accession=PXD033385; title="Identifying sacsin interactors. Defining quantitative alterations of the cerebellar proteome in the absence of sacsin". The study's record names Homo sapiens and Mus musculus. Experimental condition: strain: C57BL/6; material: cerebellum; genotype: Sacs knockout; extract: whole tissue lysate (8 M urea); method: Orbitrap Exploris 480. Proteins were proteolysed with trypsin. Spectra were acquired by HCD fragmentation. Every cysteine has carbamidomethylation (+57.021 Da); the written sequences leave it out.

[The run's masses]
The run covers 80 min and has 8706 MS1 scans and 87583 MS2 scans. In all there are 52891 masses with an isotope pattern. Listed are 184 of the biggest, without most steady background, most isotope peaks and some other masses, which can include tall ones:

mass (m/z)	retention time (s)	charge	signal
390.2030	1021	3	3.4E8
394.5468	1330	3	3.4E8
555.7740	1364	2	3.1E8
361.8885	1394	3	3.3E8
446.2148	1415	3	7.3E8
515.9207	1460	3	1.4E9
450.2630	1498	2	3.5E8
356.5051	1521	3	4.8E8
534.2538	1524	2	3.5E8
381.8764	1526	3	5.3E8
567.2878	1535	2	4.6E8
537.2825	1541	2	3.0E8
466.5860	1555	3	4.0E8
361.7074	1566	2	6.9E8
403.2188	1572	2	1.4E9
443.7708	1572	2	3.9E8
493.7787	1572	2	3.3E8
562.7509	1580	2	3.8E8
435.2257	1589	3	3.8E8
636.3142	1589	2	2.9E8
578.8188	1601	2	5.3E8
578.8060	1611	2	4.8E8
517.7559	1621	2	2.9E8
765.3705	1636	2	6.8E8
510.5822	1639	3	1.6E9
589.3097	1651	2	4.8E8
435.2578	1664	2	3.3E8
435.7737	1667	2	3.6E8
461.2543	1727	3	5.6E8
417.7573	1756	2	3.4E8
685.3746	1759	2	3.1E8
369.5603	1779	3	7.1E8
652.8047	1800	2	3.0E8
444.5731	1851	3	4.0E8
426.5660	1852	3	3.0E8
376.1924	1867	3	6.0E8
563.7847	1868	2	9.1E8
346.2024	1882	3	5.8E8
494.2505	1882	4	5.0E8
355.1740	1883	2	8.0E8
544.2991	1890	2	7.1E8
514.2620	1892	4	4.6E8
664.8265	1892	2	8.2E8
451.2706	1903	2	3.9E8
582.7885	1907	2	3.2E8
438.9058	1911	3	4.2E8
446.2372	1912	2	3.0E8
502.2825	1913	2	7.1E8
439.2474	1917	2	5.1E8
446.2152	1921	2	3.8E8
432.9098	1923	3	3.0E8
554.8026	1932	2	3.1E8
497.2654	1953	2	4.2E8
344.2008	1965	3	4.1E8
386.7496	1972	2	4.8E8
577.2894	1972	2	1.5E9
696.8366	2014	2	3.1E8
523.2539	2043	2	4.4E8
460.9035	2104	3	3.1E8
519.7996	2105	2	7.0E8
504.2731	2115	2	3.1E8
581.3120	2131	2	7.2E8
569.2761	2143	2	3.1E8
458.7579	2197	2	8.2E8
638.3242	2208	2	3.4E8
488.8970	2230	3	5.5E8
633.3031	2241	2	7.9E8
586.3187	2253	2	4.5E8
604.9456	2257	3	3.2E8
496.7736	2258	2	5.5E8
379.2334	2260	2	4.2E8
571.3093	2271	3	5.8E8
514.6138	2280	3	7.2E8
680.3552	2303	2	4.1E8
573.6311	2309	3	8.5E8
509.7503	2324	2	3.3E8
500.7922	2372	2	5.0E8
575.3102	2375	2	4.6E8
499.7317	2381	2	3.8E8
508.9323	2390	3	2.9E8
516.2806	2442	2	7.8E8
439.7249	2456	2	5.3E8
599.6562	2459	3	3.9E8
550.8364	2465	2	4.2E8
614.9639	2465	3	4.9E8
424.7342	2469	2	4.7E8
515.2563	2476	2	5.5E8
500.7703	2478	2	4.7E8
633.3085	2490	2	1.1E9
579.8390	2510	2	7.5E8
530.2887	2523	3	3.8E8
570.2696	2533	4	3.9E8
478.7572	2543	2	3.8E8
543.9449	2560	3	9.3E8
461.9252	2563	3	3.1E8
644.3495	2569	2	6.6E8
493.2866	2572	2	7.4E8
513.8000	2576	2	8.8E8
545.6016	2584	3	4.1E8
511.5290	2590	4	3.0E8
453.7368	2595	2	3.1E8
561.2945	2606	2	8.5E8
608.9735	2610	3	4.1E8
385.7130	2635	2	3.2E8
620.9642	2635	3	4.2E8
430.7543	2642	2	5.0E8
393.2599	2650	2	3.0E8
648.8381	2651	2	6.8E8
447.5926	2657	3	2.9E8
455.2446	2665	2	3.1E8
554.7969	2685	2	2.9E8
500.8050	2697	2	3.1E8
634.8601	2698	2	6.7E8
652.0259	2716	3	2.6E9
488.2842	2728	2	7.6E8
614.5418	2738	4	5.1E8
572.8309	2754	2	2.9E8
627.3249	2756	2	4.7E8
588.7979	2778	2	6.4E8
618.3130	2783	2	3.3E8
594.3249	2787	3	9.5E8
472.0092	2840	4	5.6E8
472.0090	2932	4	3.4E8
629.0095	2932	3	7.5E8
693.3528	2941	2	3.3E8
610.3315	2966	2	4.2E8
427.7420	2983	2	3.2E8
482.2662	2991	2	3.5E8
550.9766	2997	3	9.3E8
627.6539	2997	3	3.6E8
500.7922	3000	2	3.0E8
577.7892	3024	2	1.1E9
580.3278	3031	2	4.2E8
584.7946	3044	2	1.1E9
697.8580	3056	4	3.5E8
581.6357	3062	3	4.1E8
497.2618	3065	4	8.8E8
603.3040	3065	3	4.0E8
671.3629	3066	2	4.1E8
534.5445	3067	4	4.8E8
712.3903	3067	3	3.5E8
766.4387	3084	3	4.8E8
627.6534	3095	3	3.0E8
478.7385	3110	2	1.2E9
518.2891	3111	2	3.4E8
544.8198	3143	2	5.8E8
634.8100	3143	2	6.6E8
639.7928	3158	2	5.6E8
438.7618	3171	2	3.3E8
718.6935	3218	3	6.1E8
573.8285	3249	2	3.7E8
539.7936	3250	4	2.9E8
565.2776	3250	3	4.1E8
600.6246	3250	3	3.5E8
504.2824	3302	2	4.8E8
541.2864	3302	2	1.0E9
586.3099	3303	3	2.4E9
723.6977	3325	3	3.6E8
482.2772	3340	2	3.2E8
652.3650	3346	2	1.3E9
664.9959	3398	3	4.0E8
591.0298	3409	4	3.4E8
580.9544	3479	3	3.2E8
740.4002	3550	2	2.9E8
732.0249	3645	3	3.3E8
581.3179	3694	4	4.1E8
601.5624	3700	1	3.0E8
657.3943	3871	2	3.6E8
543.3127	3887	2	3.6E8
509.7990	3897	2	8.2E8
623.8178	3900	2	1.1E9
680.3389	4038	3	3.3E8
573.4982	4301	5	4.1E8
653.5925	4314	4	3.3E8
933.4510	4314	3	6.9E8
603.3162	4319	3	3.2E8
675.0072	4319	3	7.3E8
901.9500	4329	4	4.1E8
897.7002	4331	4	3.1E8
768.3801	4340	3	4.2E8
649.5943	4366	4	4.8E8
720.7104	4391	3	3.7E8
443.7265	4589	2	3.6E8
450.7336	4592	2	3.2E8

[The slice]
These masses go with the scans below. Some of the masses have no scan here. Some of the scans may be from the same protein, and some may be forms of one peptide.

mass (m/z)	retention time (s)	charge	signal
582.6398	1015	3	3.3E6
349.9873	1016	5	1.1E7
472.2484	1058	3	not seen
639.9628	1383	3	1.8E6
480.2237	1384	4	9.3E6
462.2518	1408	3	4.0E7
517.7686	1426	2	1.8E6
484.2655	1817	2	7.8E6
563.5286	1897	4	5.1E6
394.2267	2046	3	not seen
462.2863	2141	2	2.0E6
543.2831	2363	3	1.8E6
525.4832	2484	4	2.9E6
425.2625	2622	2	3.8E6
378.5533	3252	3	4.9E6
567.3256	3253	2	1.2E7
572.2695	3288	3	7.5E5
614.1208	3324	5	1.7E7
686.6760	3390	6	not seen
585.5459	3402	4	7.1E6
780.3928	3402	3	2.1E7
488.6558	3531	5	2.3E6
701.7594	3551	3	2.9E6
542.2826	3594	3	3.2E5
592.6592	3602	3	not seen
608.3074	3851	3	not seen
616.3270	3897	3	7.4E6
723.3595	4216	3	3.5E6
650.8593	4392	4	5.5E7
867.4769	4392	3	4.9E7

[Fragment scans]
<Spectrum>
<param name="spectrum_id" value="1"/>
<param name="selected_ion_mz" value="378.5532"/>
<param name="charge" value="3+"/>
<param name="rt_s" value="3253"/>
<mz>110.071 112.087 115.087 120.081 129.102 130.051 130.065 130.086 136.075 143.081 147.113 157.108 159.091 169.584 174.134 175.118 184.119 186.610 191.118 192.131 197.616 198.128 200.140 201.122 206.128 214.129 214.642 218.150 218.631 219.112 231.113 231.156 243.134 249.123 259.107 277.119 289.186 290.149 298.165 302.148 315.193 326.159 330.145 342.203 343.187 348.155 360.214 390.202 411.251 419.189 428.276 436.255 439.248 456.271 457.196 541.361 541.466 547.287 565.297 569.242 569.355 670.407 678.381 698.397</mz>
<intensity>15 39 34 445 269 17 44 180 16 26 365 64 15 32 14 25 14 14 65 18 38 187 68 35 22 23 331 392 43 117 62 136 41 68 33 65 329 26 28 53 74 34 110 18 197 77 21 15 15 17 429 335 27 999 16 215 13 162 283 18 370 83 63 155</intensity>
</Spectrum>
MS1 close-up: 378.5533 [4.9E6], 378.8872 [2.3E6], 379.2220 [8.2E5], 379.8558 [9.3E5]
Fragment matches: 147.113 [y1]; 218.150 [y2]; 289.186 [y3]; 436.255 [y4]; 218.631 [y4^2+]; 565.297 [y5]; 678.381 [y6]; 343.187 [b2]; 456.271 [b3]; 569.355 [b4]; 698.397 [b5]; 129.102 [y1-H2O]; 130.086 [y1-NH3]; 200.140 [y2-H2O]; 201.122 [y2-NH3]; 547.287 [y5-H2O]; 326.159 [b2-NH3]; 439.248 [b3-NH3]; 315.193 [a2]; 428.276 [a3]; 541.361 [a4]; 670.407 [a5]; 115.087 [AA-CO internal]; 143.081 [AA internal]; 191.118 [FA-CO internal]; 219.112 [FA internal]; 243.134 [LE internal]; 249.123 [EF-CO internal]; 259.107 [EF-H2O internal]; 277.119 [EF internal]; 290.149 [FAA internal]; 330.145 [EFA-H2O internal]; 348.155 [EFA internal]; 390.202 [LEF internal]; 419.189 [EFAA internal]; 112.087 [immonium R-NH3]; 120.081 [immonium F]; 159.091 [immonium W]
Best candidate: RWLLEFAAK
Posterior probability: 99%
Other contenders: none
From: Long-chain-fatty-acid--CoA ligase 6 (Acsl6, Q91WC3)

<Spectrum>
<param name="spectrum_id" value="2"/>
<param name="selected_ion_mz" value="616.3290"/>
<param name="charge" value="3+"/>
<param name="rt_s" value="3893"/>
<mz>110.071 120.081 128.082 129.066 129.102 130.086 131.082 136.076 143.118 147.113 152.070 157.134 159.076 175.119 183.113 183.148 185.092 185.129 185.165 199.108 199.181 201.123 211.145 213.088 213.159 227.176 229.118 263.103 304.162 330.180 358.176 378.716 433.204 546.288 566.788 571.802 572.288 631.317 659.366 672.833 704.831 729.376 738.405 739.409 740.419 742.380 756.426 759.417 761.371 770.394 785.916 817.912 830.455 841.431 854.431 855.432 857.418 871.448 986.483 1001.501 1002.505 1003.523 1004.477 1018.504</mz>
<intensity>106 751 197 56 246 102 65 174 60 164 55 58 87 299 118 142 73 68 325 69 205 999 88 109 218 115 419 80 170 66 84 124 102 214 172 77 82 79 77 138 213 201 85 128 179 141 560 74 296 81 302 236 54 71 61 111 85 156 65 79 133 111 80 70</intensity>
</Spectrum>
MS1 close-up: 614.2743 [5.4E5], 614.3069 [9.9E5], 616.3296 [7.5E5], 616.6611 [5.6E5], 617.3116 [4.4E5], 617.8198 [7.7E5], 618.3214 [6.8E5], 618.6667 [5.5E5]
Fragment matches: 175.119 [y1]; 304.162 [y2]; 759.417 [y6]; 566.788 [y9^2+]; 631.317 [y10^2+]; 704.831 [y11^2+]; 761.371 [y12^2+]; 817.912 [y13^2+]; 213.159 [b2]; 742.380 [y6-NH3]; 1018.504 [y8-NH3]; 672.833 [y11-CH4SO^2+]; 729.376 [y12-CH4SO^2+]; 785.916 [y13-CH4SO^2+]; 185.165 [a2]; 120.081 [immonium F]
Best candidate: LVILM(ox)EPFEDALRER
Posterior probability: 99%
Other contenders: none
From: Long-chain-fatty-acid--CoA ligase 6 (Acsl6, Q91WC3)

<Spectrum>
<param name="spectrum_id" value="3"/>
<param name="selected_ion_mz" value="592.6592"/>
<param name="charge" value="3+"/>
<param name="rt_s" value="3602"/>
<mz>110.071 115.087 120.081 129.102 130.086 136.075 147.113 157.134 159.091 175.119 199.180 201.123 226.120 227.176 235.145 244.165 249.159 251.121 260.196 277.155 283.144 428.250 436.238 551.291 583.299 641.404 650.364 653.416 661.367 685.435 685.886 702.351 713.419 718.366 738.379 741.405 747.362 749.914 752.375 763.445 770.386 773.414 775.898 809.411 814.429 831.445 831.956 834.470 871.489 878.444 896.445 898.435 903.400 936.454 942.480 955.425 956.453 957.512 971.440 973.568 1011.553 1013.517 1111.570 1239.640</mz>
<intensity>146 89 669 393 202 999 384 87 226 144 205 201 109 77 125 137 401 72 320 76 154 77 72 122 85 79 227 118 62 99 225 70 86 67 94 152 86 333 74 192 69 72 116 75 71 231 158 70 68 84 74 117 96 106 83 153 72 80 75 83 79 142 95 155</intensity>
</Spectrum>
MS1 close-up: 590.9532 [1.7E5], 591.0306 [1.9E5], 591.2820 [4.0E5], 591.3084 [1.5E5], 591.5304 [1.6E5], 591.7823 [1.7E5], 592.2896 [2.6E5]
Fragment matches: 175.119 [y1]; 551.291 [y4]; 650.364 [y5]; 763.445 [y6]; 834.470 [y7]; 831.956 [y14^2+]; 653.416 [b6]; 942.480 [b8]; 1013.517 [b9]; 120.081 [immonium F]
Best candidate: IRNVGLCEAIVQFTR
Posterior probability: 95%
Other contenders: none
From: Vacuolar fusion protein CCZ1 homolog (Ccz1, Q8C1Y8)

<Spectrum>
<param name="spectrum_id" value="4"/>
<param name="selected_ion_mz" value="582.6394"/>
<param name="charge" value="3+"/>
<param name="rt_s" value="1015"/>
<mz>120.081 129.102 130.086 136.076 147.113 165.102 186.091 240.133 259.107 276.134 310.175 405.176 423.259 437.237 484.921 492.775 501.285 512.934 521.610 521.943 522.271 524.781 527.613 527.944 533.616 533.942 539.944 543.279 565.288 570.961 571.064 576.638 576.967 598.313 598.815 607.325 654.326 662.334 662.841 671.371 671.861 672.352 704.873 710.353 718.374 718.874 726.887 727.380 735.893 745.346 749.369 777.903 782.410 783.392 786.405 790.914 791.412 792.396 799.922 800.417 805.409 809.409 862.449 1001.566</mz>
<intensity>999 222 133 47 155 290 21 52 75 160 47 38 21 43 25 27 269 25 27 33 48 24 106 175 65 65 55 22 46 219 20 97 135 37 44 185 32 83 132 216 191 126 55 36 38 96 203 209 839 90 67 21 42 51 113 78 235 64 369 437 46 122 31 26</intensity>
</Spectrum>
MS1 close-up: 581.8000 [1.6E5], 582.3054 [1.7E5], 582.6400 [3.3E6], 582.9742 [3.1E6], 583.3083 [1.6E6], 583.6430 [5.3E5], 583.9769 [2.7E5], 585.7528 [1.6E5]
Fragment matches: 147.113 [y1]; 310.175 [y2]; 423.259 [y3]; 1001.566 [y7]; 501.285 [y7^2+]; 607.325 [y9^2+]; 671.371 [y10^2+]; 735.893 [y11^2+]; 799.922 [y12^2+]; 533.616 [y12^3+]; 276.134 [b2]; 405.176 [b3]; 745.346 [b6]; 662.334 [b10^2+]; 718.874 [b11^2+]; 129.102 [y1-H2O]; 130.086 [y1-NH3]; 492.775 [y7-NH3^2+]; 598.313 [y9-H2O^2+]; 598.815 [y9-NH3^2+]; 726.887 [y11-H2O^2+]; 727.380 [y11-NH3^2+]; 790.914 [y12-H2O^2+]; 259.107 [b2-NH3]; 710.353 [b11-NH3^2+]; 576.638 [precursor-H2O^3+]; 576.967 [precursor-NH3^3+]; 120.081 [immonium F]; 136.076 [immonium Y]; 662.841 [b10^2+ 13C]; 800.417 [y12^2+ 13C]
Best candidate: FQEKPDRRHELYK
Posterior probability: 99%
Other contenders: none
From: Secernin-1 (Scrn1, Q9CZC8)

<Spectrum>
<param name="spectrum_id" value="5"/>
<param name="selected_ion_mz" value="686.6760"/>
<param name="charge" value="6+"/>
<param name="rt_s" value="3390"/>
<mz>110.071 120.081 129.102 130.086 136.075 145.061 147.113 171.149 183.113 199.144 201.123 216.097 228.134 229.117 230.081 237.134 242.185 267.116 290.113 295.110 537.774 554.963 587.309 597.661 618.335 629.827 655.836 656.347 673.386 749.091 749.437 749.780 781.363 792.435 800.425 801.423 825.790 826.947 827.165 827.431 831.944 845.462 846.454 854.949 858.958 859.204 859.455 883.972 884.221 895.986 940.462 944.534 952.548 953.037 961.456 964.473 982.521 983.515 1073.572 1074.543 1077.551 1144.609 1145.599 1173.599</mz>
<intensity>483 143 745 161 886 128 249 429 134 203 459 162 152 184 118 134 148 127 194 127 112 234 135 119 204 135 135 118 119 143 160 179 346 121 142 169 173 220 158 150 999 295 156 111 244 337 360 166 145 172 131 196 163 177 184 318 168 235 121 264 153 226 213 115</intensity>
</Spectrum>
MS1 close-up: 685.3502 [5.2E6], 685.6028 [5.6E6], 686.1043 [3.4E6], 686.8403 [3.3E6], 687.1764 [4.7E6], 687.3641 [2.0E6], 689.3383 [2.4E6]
Fragment matches: 147.113 [y1]; 961.456 [y8]; 1074.543 [y9]; 537.774 [y9^2+]; 1173.599 [y10]; 587.309 [y10^2+]; 655.836 [y11^2+]; 831.944 [y15^2+]; 554.963 [y15^3+]; 895.986 [y16^2+]; 597.661 [y16^3+]; 952.548 [y17^2+]; 749.091 [y20^3+]; 825.790 [y22^3+]; 145.061 [b2]; 129.102 [y1-H2O]; 130.086 [y1-NH3]; 290.113 [b3-H2O]; 110.071 [immonium H]; 136.075 [immonium Y]
Best candidate: GSYM(ox)EVEDNRSQVETEDLILKPGVVHVIDIDRGEEK
Posterior probability: 90%
Other contenders: none
From: Aquaporin-4 (Aqp4, P55088)

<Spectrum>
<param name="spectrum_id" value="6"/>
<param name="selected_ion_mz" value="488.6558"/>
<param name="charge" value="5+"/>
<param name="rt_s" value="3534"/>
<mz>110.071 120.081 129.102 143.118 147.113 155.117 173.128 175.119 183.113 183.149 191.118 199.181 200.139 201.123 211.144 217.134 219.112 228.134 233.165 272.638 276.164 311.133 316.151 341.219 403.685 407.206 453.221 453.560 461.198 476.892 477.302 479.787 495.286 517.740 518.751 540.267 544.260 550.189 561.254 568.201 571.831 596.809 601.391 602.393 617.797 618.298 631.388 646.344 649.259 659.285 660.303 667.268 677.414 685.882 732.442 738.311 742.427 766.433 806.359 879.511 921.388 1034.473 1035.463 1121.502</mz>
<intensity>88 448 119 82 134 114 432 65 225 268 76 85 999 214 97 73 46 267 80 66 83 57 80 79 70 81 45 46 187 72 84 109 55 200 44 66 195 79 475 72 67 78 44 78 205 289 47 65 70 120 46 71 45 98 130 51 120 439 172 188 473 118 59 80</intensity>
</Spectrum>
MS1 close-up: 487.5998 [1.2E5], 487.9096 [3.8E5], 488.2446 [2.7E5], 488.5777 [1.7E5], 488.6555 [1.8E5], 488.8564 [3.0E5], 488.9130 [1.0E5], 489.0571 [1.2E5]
Fragment matches: 147.113 [y1]; 477.302 [y4]; 677.414 [y6]; 571.831 [y11^2+]; 685.882 [y13^2+]; 742.427 [y14^2+]; 495.286 [y14^3+]; 568.201 [b5]; 667.268 [b6]; 738.311 [b7]; 129.102 [y1-H2O]; 550.189 [b5-H2O]; 649.259 [b6-H2O]; 110.071 [immonium H]; 120.081 [immonium F]
Best candidate: EGHEDVAAFLLDHGASLSITTKK
Posterior probability: 90%
Other contenders: none
From: Ankyrin-3 (Ank3, G5E8K5)
Probably co-isolated: NLLSIDFDHMTR, 3+, precursor 487.91. Ions: 175.119 [y1]; 228.134 [b2]; 276.164 [y2]; 341.219 [b3]; 407.206 [y3]; 806.359 [y6]; 921.388 [y7]; 1034.473 [y8]; 1121.502 [y9]

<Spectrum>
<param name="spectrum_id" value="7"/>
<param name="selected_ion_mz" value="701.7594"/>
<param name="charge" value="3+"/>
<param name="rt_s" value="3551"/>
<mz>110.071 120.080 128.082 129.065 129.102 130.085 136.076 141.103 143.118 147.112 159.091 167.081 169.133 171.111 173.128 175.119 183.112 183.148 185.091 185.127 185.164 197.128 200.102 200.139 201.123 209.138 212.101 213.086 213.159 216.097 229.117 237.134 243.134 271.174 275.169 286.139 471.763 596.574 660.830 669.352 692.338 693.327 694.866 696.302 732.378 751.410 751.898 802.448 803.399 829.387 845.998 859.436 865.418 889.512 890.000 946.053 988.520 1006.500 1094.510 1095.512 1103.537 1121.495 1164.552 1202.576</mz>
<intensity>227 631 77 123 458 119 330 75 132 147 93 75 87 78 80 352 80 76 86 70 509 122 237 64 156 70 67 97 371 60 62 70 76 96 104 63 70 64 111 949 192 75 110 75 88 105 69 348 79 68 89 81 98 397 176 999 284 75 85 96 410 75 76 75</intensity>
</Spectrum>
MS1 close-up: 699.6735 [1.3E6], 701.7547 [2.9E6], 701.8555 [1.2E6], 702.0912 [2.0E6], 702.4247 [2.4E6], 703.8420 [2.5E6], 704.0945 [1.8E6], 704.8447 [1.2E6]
Fragment matches: 147.112 [y1]; 275.169 [y2]; 732.378 [y7]; 471.763 [y9^2+]; 845.998 [y16^2+]; 889.512 [y17^2+]; 946.053 [y18^2+]; 213.159 [b2]; 129.102 [y1-H2O]; 130.085 [y1-NH3]; 185.164 [a2]
Best candidate: LVLSSPR(me2)PVLAPLSIAGEQK
Posterior probability: 35%
Other contenders: anything else [65%]
From: Phosphatidylinositol 4,5-bisphosphate 5-phosphatase A (Inpp5j, P59644), if the peptide is right

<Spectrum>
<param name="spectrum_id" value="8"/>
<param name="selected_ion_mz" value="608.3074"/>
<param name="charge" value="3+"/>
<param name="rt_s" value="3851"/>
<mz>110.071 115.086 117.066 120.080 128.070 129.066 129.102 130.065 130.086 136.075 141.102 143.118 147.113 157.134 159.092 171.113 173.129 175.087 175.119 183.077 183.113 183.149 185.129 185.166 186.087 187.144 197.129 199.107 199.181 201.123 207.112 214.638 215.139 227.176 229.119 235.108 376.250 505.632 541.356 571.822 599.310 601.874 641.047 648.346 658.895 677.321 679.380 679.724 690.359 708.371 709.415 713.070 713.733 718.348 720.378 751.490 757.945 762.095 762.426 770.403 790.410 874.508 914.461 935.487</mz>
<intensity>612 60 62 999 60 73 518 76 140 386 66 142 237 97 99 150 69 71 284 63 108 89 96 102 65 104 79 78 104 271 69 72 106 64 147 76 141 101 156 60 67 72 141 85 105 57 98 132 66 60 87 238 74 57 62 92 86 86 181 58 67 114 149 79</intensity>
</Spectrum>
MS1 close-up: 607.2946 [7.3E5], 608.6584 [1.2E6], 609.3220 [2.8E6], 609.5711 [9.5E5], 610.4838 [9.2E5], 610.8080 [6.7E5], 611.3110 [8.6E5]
Fragment matches: -
Best candidate: unassigned

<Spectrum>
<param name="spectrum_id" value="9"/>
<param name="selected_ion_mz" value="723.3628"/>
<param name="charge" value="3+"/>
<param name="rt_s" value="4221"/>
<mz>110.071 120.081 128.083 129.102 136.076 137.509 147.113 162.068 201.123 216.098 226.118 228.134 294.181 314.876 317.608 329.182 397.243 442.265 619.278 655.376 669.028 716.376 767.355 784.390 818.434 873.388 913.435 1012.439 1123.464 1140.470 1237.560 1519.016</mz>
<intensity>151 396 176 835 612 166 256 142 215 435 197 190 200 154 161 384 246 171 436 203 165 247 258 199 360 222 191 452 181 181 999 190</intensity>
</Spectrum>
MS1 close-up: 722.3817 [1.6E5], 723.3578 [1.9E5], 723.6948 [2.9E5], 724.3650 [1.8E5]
Fragment matches: 147.113 [y1]; 294.181 [y2]; 767.355 [y6]; 1012.439 [y8]; 1237.560 [y10]; 619.278 [y10^2+]; 216.098 [b2]; 329.182 [b3]; 442.265 [b4]; 655.376 [b6]; 818.434 [b7]; 129.102 [y1-H2O]; 1123.464 [y9-NH3]; 226.118 [PQ internal]; 228.134 [NL internal]; 120.081 [immonium F]; 136.076 [immonium Y]
Best candidate: TNLIVNYLPQNMTQDEFK
Posterior probability: 99%
Other contenders: none
From: ELAV-like protein 3 (Elavl3, Q60900)

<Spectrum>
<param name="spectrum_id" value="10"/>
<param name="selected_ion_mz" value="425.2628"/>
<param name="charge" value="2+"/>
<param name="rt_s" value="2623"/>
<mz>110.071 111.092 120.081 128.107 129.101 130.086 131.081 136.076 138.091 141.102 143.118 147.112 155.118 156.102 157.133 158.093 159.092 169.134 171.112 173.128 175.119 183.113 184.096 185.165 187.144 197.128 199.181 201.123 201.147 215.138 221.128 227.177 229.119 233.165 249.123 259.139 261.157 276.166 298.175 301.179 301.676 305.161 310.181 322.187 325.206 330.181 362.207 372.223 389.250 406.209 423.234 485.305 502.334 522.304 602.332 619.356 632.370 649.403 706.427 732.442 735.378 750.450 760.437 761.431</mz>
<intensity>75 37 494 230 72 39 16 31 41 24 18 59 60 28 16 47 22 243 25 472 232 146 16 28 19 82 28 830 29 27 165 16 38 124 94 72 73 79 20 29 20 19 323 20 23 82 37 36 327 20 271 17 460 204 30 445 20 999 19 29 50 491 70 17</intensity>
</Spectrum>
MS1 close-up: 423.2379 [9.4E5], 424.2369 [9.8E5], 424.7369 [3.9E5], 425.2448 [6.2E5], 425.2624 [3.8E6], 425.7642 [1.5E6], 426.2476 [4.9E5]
Fragment matches: 175.119 [y1]; 276.166 [y2]; 389.250 [y3]; 502.334 [y4]; 649.403 [y5]; 325.206 [y5^2+]; 750.450 [y6]; 201.123 [b2]; 158.093 [y1-NH3]; 259.139 [y2-NH3]; 372.223 [y3-NH3]; 485.305 [y4-NH3]; 632.370 [y5-NH3]; 732.442 [y6-H2O]; 183.113 [b2-H2O]; 330.181 [b3-H2O]; 173.128 [a2]; 187.144 [IT-CO internal]; 197.128 [IT-H2O internal]; 199.181 [LI-CO internal]; 215.138 [IT internal]; 221.128 [TF-CO internal]; 227.177 [LI internal]; 249.123 [TF internal]; 362.207 [TFL internal]; 120.081 [immonium F]
Best candidate: VTFLITR
Posterior probability: 99%
Other contenders: none
From: Retrotransposon Gag-like protein 8A (RTL8A, Q9BWD3, Homo sapiens) (or a close relative)

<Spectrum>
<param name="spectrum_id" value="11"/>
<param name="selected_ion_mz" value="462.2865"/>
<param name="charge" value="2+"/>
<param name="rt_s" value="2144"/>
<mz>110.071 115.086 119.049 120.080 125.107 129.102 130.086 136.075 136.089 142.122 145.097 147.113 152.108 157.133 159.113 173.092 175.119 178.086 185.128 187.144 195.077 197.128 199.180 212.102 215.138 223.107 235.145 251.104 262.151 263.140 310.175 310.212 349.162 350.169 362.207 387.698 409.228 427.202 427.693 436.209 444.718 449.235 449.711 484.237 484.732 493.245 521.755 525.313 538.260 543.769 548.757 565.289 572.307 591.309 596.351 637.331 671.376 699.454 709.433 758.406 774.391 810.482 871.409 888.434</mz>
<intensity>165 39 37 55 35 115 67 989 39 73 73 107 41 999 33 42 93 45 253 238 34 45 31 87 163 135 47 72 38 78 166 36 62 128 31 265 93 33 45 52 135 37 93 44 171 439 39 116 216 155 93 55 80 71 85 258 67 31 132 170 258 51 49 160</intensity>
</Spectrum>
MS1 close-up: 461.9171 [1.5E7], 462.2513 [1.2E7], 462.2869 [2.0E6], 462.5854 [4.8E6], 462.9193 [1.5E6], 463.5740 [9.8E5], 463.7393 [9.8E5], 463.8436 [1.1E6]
Fragment matches: 175.119 [y1]; 525.313 [y5]; 596.351 [y6]; 709.433 [y7]; 810.482 [y8]; 215.138 [b2]; 197.128 [b2-H2O]; 310.212 [b3-H2O]; 187.144 [a2]
Best candidate: LTLAPVGPR
Posterior probability: 90%
Other contenders: none
From: Phosphatidylinositol 4,5-bisphosphate 5-phosphatase A (Inpp5j, P59644)

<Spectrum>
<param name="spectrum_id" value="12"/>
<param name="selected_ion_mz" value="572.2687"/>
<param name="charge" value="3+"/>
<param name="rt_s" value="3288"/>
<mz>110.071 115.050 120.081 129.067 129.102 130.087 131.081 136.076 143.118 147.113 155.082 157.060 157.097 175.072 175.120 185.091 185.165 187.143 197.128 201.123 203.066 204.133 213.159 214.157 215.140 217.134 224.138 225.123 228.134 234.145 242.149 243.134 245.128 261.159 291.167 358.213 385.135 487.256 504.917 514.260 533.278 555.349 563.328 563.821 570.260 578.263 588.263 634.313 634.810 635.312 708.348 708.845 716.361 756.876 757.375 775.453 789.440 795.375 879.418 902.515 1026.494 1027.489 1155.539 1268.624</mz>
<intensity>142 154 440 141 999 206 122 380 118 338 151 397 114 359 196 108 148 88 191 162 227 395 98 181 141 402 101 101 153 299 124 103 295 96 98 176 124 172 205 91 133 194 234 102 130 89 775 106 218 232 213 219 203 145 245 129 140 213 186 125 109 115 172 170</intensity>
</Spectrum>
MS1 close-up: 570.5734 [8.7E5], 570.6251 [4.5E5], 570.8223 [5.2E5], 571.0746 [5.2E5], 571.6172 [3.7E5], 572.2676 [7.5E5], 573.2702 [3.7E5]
Fragment matches: 147.113 [y1]; 204.133 [y2]; 588.263 [y6]; 716.361 [y7]; 879.418 [y8]; 1026.494 [y9]; 1155.539 [y10]; 578.263 [y10^2+]; 1268.624 [y11]; 634.810 [y11^2+]; 708.348 [y12^2+]; 756.876 [y13^2+]; 504.917 [y13^3+]; 203.066 [b2]; 129.102 [y1-H2O]; 130.087 [y1-NH3]; 570.260 [y6-H2O]; 175.072 [a2]; 358.213 [PFL internal]; 385.135 [PGDD internal]; 487.256 [PFLE internal]; 120.081 [immonium F]; 136.076 [immonium Y]; 635.312 [y11^2+ 13C]; 708.845 [y12^2+ 13C]; 757.375 [y13^2+ 13C]; 1027.489 [y9 13C]
Best candidate: SDPFLEFYKPGDDGK
Posterior probability: 99%
Other contenders: none
From: Copine-2 (Cpne2, P59108)

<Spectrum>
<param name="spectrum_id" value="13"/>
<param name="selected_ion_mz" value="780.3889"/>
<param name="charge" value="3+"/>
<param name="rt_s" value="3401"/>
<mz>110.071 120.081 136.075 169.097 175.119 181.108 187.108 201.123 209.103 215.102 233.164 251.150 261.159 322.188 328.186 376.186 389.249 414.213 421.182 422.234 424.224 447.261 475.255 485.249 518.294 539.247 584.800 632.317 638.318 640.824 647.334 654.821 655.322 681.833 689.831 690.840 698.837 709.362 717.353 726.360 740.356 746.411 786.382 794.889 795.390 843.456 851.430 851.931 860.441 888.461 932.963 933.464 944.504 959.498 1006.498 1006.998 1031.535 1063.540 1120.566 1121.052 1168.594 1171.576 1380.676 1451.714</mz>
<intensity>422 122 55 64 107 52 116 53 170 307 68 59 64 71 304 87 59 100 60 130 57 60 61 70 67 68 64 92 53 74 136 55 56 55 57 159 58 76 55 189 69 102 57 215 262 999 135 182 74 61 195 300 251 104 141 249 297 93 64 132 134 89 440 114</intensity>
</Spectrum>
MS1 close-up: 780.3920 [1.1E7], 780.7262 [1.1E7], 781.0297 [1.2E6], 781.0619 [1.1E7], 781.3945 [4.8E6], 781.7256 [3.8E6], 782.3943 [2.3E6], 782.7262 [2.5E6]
Fragment matches: 175.119 [y1]; 389.249 [y3]; 518.294 [y4]; 647.334 [y5]; 746.411 [y6]; 843.456 [y7]; 422.234 [y7^2+]; 944.504 [y8]; 1031.535 [y9]; 1168.594 [y10]; 584.800 [y10^2+]; 1380.676 [y12]; 690.840 [y12^2+]; 1451.714 [y13]; 726.360 [y13^2+]; 794.889 [y14^2+]; 851.430 [y15^2+]; 932.963 [y16^2+]; 1006.498 [y17^2+]; 215.102 [b2]; 328.186 [b3]; 475.255 [b4]; 638.318 [b5]; 888.461 [b7]; 959.498 [b8]; 1171.576 [b10]; 654.821 [b11^2+]; 681.833 [y12-H2O^2+]; 717.353 [y13-H2O^2+]; 786.382 [y14-NH3^2+]; 187.108 [a2]; 447.261 [a4]; 169.097 [AP internal]; 181.108 [HA-CO internal]; 209.103 [HA internal]; 233.164 [LF-CO internal]; 251.150 [LH internal]; 261.159 [LF internal]; 322.188 [LHA internal]; 376.186 [DLF internal]; 414.213 [YLH internal]; 421.182 [HAPD internal]; 424.224 [LFY internal]; 485.249 [YLHA internal]; 539.247 [DLFY internal]; 110.071 [immonium H]; 120.081 [immonium F]; 136.075 [immonium Y]; 655.322 [b11^2+ 13C]; 795.390 [y14^2+ 13C]; 851.931 [y15^2+ 13C]; 933.464 [y16^2+ 13C]; 1006.998 [y17^2+ 13C]
Best candidate: VDLFYLHAPDHSTPVEETLR
Posterior probability: 90%
Other contenders: none
From: Aflatoxin B1 aldehyde reductase member 2 (Akr7a2, Q8CG76)

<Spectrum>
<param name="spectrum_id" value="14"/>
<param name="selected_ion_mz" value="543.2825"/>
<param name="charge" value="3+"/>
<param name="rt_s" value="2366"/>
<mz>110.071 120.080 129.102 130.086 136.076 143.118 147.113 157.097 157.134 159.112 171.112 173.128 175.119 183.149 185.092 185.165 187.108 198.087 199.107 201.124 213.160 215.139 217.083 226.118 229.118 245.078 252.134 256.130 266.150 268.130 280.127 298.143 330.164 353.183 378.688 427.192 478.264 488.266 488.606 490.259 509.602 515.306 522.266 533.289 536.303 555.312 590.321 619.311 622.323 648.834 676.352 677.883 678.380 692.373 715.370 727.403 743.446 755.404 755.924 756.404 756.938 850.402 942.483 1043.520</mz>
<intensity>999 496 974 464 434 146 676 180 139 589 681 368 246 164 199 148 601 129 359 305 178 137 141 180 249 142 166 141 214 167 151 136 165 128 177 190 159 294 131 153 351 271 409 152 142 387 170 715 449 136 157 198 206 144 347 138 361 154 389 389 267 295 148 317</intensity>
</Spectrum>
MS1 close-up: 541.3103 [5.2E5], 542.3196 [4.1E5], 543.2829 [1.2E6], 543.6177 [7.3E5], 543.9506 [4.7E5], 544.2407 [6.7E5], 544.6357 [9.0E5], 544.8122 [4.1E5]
Fragment matches: 147.113 [y1]; 619.311 [y5]; 378.688 [y6^2+]; 1043.520 [y9]; 622.323 [y11^2+]; 715.370 [y13^2+]; 509.602 [y14^3+]; 199.107 [b2]; 129.102 [y1-H2O]; 130.086 [y1-NH3]; 555.312 [y5-CH4SO]; 692.373 [y6-CH4SO]; 590.321 [y11-CH4SO^2+]; 268.130 [b3-H2O]; 171.112 [a2]; 110.071 [immonium H]
Best candidate: TPSVSLTSVHPDLM(ox)K
Posterior probability: 99%
Other contenders: none
From: Vacuolar fusion protein CCZ1 homolog (Ccz1, Q8C1Y8)

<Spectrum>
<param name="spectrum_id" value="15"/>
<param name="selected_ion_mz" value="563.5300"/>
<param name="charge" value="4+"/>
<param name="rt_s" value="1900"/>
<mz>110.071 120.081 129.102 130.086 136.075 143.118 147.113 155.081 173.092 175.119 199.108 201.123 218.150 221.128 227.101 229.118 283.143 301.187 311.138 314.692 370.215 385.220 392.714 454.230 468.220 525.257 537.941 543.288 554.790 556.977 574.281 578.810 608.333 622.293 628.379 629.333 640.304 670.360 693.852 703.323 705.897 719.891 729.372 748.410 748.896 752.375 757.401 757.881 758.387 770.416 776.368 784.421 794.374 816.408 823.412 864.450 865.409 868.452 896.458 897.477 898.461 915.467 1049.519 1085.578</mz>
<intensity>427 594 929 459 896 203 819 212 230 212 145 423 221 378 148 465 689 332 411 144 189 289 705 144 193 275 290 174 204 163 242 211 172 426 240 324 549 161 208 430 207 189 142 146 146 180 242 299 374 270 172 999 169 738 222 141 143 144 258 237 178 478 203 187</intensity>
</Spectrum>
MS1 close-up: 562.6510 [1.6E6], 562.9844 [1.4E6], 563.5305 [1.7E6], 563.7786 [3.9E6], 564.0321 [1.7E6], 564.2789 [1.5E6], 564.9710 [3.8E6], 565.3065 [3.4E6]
Fragment matches: 147.113 [y1]; 218.150 [y2]; 915.467 [y7]; 1085.578 [y9]; 543.288 [y9^2+]; 578.810 [y10^2+]; 629.333 [y11^2+]; 693.852 [y12^2+]; 729.372 [y13^2+]; 757.881 [y14^2+]; 537.941 [y15^3+]; 640.304 [b6]; 794.374 [b8]; 865.409 [b9]; 129.102 [y1-H2O]; 130.086 [y1-NH3]; 201.123 [y2-NH3]; 468.220 [b4-H2O]; 283.143 [b5-H2O^2+]; 622.293 [b6-H2O]; 776.368 [b8-H2O]; 173.092 [a2]; 758.387 [y14^2+ 13C]
Best candidate: EAREPGPGAETAAVPRWEEAK
Posterior probability: 99%
Other contenders: none
From: Cytosolic 5'-nucleotidase 1A (Nt5c1a, A3KFX0)

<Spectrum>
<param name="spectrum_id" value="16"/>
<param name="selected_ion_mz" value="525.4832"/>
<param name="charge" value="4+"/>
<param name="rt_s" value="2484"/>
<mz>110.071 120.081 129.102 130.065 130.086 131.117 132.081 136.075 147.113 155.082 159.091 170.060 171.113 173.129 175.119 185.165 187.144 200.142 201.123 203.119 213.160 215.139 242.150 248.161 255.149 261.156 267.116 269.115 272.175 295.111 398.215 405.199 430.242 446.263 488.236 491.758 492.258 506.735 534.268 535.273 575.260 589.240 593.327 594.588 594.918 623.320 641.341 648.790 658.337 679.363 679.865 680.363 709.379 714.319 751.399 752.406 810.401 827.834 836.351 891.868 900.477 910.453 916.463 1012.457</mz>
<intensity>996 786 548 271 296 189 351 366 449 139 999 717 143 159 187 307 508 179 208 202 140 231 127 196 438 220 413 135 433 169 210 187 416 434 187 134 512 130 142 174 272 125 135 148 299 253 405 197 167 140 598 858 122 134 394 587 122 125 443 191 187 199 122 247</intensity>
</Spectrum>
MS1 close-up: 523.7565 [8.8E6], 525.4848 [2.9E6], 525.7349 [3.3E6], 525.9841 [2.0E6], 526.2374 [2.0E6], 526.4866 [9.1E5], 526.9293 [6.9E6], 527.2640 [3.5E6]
Fragment matches: 147.113 [y1]; 261.156 [y2]; 398.215 [y3]; 535.273 [y4]; 810.401 [y6]; 1012.457 [y8]; 506.735 [y8^2+]; 575.260 [y9^2+]; 648.790 [y10^2+]; 714.319 [y11^2+]; 836.351 [y13^2+]; 129.102 [y1-H2O]; 130.086 [y1-NH3]; 827.834 [y13-NH3^2+]; 891.868 [y14-NH3^2+]; 272.175 [a2]; 110.071 [immonium H]; 120.081 [immonium F]; 159.091 [immonium W]
Best candidate: WLQDEMFHSDFQHHNK
Posterior probability: 99%
Other contenders: none
From: Cytoskeleton-associated protein 5 (Ckap5, A2AGT5)

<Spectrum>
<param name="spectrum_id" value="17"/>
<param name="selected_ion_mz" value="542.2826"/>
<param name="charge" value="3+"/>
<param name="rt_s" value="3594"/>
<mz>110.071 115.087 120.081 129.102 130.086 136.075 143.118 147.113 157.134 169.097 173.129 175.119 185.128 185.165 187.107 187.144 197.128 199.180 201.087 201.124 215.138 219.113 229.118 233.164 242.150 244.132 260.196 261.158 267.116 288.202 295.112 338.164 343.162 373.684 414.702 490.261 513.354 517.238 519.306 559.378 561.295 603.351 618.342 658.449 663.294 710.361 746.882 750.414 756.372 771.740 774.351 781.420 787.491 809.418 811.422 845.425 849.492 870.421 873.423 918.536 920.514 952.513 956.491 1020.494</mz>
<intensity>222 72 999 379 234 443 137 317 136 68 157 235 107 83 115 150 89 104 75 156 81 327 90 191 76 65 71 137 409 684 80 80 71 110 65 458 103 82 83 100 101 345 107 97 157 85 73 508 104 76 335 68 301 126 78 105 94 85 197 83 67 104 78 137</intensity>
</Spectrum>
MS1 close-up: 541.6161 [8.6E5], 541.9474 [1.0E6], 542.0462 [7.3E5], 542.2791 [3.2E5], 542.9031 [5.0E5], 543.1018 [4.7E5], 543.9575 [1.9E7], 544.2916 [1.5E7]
Fragment matches: 175.119 [y1]; 288.202 [y2]; 490.261 [y4]; 603.351 [y5]; 750.414 [y6]; 920.514 [y8]; 774.351 [b8]; 873.423 [b9]; 1020.494 [b10]; 343.162 [b7-H2O^2+]; 710.361 [b8-CH4SO]; 956.491 [b10-CH4SO]; 845.425 [a9]; 242.150 [GLA internal]; 120.081 [immonium F]
Best candidate: GDGM(ox)RGLAVFISDIR with an M+2 precursor
Posterior probability: 99%
Other contenders: none
From: AP-2 complex subunit alpha-2 (Ap2a2, P17427) (or a close relative)

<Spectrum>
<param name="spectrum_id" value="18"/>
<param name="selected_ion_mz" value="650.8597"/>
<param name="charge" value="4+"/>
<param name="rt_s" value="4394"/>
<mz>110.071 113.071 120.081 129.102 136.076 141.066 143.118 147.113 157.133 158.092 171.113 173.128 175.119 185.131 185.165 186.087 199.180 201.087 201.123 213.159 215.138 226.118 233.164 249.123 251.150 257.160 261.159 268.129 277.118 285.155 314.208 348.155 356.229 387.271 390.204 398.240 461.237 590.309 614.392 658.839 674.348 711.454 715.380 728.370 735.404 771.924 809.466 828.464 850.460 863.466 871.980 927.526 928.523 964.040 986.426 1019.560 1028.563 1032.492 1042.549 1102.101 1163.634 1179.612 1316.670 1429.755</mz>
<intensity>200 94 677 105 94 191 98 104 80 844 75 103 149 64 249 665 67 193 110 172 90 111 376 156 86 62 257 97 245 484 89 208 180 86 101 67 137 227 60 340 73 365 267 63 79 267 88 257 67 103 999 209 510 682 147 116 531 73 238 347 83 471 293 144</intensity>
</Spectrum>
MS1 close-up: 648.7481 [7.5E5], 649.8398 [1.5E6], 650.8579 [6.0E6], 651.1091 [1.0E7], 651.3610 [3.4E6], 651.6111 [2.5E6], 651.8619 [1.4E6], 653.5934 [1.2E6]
Fragment matches: 175.119 [y1]; 387.271 [y3]; 614.392 [y5]; 711.454 [y6]; 356.229 [y6^2+]; 927.526 [y8]; 1042.549 [y9]; 1179.612 [y10]; 590.309 [y10^2+]; 1316.670 [y11]; 658.839 [y11^2+]; 1429.755 [y12]; 715.380 [y12^2+]; 771.924 [y13^2+]; 828.464 [y14^2+]; 871.980 [y15^2+]; 928.523 [y16^2+]; 964.040 [y17^2+]; 1028.563 [y18^2+]; 1102.101 [y19^2+]; 186.087 [b2]; 285.155 [b3]; 398.240 [b4]; 674.348 [b6]; 863.466 [y15-NH3^2+]; 1019.560 [y18-H2O^2+]; 268.129 [b3-NH3]; 158.092 [a2]; 257.160 [a3]; 143.118 [AV-CO internal]; 171.113 [AV internal]; 173.128 [IS-CO internal]; 185.165 [VL-CO internal]; 201.087 [EA internal]; 201.123 [IS internal]; 213.159 [VL internal]; 233.164 [LF-CO internal]; 249.123 [FE-CO internal]; 251.150 [IH internal]; 261.159 [LF internal]; 277.118 [FE internal]; 314.208 [ISL internal]; 348.155 [FEA internal]; 390.204 [LFE internal]; 461.237 [LFEA internal]; 110.071 [immonium H]; 120.081 [immonium F]
Best candidate: NAVLFEAISLIIHHDSEPNLLVR
Posterior probability: 99%
Other contenders: none
From: AP-2 complex subunit alpha-2 (Ap2a2, P17427)

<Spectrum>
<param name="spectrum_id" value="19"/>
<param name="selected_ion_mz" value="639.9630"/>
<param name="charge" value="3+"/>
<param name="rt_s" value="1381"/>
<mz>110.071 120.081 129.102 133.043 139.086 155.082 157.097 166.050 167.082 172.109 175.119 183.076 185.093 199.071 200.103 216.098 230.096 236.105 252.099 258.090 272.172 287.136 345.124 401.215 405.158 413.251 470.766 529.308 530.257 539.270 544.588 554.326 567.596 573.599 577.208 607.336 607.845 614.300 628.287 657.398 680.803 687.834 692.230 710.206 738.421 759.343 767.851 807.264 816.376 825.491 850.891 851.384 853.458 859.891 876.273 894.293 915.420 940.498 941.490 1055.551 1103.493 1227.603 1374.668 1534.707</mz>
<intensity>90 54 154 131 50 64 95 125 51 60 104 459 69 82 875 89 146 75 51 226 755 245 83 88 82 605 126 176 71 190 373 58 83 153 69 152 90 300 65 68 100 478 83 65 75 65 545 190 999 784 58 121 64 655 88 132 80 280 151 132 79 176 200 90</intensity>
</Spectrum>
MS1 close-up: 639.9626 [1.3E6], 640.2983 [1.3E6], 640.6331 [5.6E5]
Fragment matches: 175.119 [y1]; 272.172 [y2]; 401.215 [y3]; 529.308 [y4]; 657.398 [y5]; 825.491 [y7]; 413.251 [y7^2+]; 470.766 [y8^2+]; 1055.551 [y9]; 1227.603 [y11]; 614.300 [y11^2+]; 1374.668 [y12]; 687.834 [y12^2+]; 1534.707 [y13]; 767.851 [y13^2+]; 816.376 [y14^2+]; 544.588 [y14^3+]; 859.891 [y15^2+]; 573.599 [y15^3+]; 200.103 [b2]; 287.136 [b3]; 759.343 [b14^2+]; 850.891 [y15-H2O^2+]; 851.384 [y15-NH3^2+]; 915.420 [y16-NH3^2+]; 183.076 [b2-NH3]; 172.109 [a2]; 157.097 [SP-CO internal]; 167.082 [SP-H2O internal]; 185.093 [SP internal]; 216.098 [QS internal]; 230.096 [PC-CO internal]; 258.090 [PC internal]; 345.124 [SPC internal]; 405.158 [PCF internal]; 554.326 [PAKKE internal]; 577.208 [PCFGD internal]; 692.230 [PCFGDD internal]; 120.081 [immonium F]; 133.043 [immonium C(cam)]
Best candidate: AQSPCFGDDDPAKKEPR
Posterior probability: 99%
Other contenders: none
From: Secernin-1 (Scrn1, Q9CZC8)

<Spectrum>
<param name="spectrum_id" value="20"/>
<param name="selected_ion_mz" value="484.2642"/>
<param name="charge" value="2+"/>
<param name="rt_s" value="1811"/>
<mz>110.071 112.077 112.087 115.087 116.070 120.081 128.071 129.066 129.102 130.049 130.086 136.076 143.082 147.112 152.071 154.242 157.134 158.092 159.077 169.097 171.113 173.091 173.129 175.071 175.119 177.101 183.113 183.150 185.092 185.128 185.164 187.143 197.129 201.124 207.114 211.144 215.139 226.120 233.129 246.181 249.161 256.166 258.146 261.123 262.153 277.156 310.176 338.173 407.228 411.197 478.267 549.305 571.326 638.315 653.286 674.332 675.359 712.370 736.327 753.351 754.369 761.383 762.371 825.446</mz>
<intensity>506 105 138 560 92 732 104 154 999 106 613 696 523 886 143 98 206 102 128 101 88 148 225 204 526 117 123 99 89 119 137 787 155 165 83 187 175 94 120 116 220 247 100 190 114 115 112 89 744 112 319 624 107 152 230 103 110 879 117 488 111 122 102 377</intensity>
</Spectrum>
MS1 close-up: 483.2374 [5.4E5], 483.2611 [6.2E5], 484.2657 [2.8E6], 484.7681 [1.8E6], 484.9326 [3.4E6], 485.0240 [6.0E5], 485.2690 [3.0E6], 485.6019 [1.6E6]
Fragment matches: 147.112 [y1]; 310.176 [y2]; 407.228 [y3]; 478.267 [y4]; 549.305 [y5]; 712.370 [y6]; 825.446 [y7]; 143.082 [b2]; 256.166 [b3]; 129.102 [y1-H2O]; 130.086 [y1-NH3]; 115.087 [a2]; 136.076 [immonium Y]
Best candidate: AALYAAPYK
Posterior probability: 99%
Other contenders: none
From: Glycolipid transfer protein (Gltp, Q9JL62)

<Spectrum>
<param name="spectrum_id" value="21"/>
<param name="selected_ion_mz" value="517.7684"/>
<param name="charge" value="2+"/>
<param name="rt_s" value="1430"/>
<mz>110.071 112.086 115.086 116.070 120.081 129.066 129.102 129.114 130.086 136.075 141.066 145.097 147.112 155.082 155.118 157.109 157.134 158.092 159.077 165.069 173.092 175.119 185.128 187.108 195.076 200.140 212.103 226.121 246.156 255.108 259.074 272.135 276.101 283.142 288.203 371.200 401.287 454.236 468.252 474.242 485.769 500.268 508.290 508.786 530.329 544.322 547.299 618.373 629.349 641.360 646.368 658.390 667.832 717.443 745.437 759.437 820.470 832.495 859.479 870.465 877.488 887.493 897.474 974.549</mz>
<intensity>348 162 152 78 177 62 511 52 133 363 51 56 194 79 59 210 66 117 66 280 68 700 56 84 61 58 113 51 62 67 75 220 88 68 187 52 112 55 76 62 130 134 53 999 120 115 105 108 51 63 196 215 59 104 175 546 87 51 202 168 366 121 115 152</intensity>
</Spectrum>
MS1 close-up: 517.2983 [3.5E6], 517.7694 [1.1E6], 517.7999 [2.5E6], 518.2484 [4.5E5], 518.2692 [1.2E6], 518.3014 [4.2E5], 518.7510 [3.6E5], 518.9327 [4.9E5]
Fragment matches: 175.119 [y1]; 288.203 [y2]; 401.287 [y3]; 530.329 [y4]; 658.390 [y5]; 759.437 [y6]; 887.493 [y7]; 276.101 [b2]; 157.109 [y1-H2O]; 158.092 [y1-NH3]; 641.360 [y5-NH3]; 870.465 [y7-NH3]; 212.103 [b2-CH4SO]; 259.074 [b2-NH3]; 485.769 [precursor-CH4SO^2+]; 112.086 [immonium R-NH3]; 129.114 [immonium R]
Best candidate: M(ox)QTQEILR
Posterior probability: 99%
Other contenders: none
From: Long-chain-fatty-acid--CoA ligase 6 (Acsl6, Q91WC3)
Probably co-isolated: RGYIGVVNR, 2+, precursor 517.30. Ions: 544.322 [y5]; 547.299 [b5]; 646.368 [b6]; 745.437 [b7]; 820.470 [y7]; 859.479 [b8]; 877.488 [y8]

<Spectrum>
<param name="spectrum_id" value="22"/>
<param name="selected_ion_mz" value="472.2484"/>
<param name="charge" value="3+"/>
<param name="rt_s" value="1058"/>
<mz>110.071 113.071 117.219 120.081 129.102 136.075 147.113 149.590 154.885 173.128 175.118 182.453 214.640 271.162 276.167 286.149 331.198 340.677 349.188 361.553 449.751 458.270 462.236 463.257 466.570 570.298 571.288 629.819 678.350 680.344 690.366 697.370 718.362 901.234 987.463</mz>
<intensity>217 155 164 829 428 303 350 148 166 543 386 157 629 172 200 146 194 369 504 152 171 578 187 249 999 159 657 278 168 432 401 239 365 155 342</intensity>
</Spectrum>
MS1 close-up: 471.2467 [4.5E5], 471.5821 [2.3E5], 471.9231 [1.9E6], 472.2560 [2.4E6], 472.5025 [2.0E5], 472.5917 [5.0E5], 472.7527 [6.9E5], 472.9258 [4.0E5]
Fragment matches: 175.118 [y1]; 214.640 [y3^2+]; 697.370 [y6]; 349.188 [y6^2+]; 629.819 [y11^2+]; 571.288 [b5]; 286.149 [b5^2+]; 718.362 [b6]; 987.463 [b9]; 680.344 [y6-NH3]; 340.677 [y6-NH3^2+]; 690.366 [a6]; 466.570 [precursor-NH3^3+]; 120.081 [immonium F]
Best candidate: RQQASFPGDRPR
Posterior probability: 90%
Other contenders: none
From: Neurofascin (Nfasc, A0A087WPX3)

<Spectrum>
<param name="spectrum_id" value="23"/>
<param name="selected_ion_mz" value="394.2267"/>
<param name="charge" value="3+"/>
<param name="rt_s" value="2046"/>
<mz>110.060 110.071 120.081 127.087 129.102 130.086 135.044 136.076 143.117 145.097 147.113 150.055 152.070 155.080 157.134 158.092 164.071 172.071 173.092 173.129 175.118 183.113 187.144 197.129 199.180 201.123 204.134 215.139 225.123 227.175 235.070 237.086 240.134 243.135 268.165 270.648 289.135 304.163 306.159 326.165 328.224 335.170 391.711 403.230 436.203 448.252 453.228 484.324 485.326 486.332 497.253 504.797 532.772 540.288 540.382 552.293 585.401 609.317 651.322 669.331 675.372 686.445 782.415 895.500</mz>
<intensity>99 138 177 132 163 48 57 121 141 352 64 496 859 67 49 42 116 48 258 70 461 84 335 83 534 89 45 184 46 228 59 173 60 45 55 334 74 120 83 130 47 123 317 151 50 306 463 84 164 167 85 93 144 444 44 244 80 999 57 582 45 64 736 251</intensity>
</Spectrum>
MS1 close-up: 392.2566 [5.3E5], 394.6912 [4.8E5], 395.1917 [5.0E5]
Fragment matches: 175.118 [y1]; 304.163 [y2]; 403.230 [y3]; 540.288 [y4]; 270.648 [y4^2+]; 669.331 [y5]; 335.170 [y5^2+]; 782.415 [y6]; 391.711 [y6^2+]; 895.500 [y7]; 448.252 [y7^2+]; 504.797 [y8^2+]; 173.092 [b2]; 158.092 [y1-NH3]; 651.322 [y5-H2O]; 326.165 [y5-H2O^2+]; 155.080 [b2-H2O]; 268.165 [b3-H2O]; 145.097 [a2]; 187.144 [TL-CO internal]; 197.129 [TL-H2O internal]; 199.180 [LL-CO internal]; 215.139 [TL internal]; 225.123 [LE-H2O internal]; 227.175 [LL internal]; 243.135 [LE internal]; 328.224 [TLL internal]; 110.071 [immonium H]
Best candidate: ATLLLEHVER
Posterior probability: 99%
Other contenders: none
From: Long-chain-fatty-acid--CoA ligase 6 (Acsl6, Q91WC3)

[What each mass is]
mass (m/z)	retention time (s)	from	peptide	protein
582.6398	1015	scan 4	FQEKPDRRHELYK	Scrn1
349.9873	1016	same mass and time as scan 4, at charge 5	FQEKPDRRHELYK	Scrn1
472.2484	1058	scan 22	RQQASFPGDRPR	Nfasc
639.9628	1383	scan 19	AQSPCFGDDDPAKKEPR	Scrn1
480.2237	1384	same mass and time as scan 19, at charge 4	AQSPCFGDDDPAKKEPR	Scrn1
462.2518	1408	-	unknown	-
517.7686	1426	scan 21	M(ox)QTQEILR	Acsl6
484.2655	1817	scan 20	AALYAAPYK	Gltp
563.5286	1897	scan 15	EAREPGPGAETAAVPRWEEAK	Nt5c1a
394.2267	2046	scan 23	ATLLLEHVER	Acsl6
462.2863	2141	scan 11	LTLAPVGPR	Inpp5j
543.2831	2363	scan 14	TPSVSLTSVHPDLM(ox)K	Ccz1
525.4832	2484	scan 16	WLQDEMFHSDFQHHNK	Ckap5
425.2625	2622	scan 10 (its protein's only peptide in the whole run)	VTFLITR	RTL8A (or a close relative) (rests on one peptide)
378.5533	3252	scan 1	RWLLEFAAK	Acsl6
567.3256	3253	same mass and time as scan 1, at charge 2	RWLLEFAAK	Acsl6
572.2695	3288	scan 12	SDPFLEFYKPGDDGK	Cpne2
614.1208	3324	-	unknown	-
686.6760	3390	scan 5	GSYM(ox)EVEDNRSQVETEDLILKPGVVHVIDIDRGEEK	Aqp4
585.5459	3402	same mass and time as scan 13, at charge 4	VDLFYLHAPDHSTPVEETLR	Akr7a2
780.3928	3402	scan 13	VDLFYLHAPDHSTPVEETLR	Akr7a2
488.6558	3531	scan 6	EGHEDVAAFLLDHGASLSITTKK	Ank3
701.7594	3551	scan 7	LVLSSPR(me2)PVLAPLSIAGEQK (only a guess)	Inpp5j, if the peptide is right
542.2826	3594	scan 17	GDGM(ox)RGLAVFISDIR with an M+2 precursor	Ap2a2 (or a close relative)
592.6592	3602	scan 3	IRNVGLCEAIVQFTR	Ccz1
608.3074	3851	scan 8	unknown	-
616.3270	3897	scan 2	LVILM(ox)EPFEDALRER	Acsl6
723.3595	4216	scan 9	TNLIVNYLPQNMTQDEFK	Elavl3
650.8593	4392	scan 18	NAVLFEAISLIIHHDSEPNLLVR	Ap2a2
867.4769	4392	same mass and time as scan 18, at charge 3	NAVLFEAISLIIHHDSEPNLLVR	Ap2a2

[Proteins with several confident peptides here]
- Scans 1, 2, 21 and 23: 4 peptides of Long-chain-fatty-acid--CoA ligase 6 (Acsl6, Q91WC3). These scans cover residues 1-8, 206-215, 223-237 and 387-395 of its 697 residues.
- Scans 3 and 14: 2 peptides of Vacuolar fusion protein CCZ1 homolog (Ccz1, Q8C1Y8). These scans cover residues 57-71 and 395-409 of its 480 residues.
- Scans 4 and 19: 2 peptides of Secernin-1 (Scrn1, Q9CZC8). These scans cover residues 320-349 of its 414 residues.
- Scans 17 and 18: 2 peptides of AP-2 complex subunit alpha-2 (Ap2a2, P17427). These scans cover residues 7-21 and 306-328 of its 938 residues. 1 of the peptides could also come from a close relative.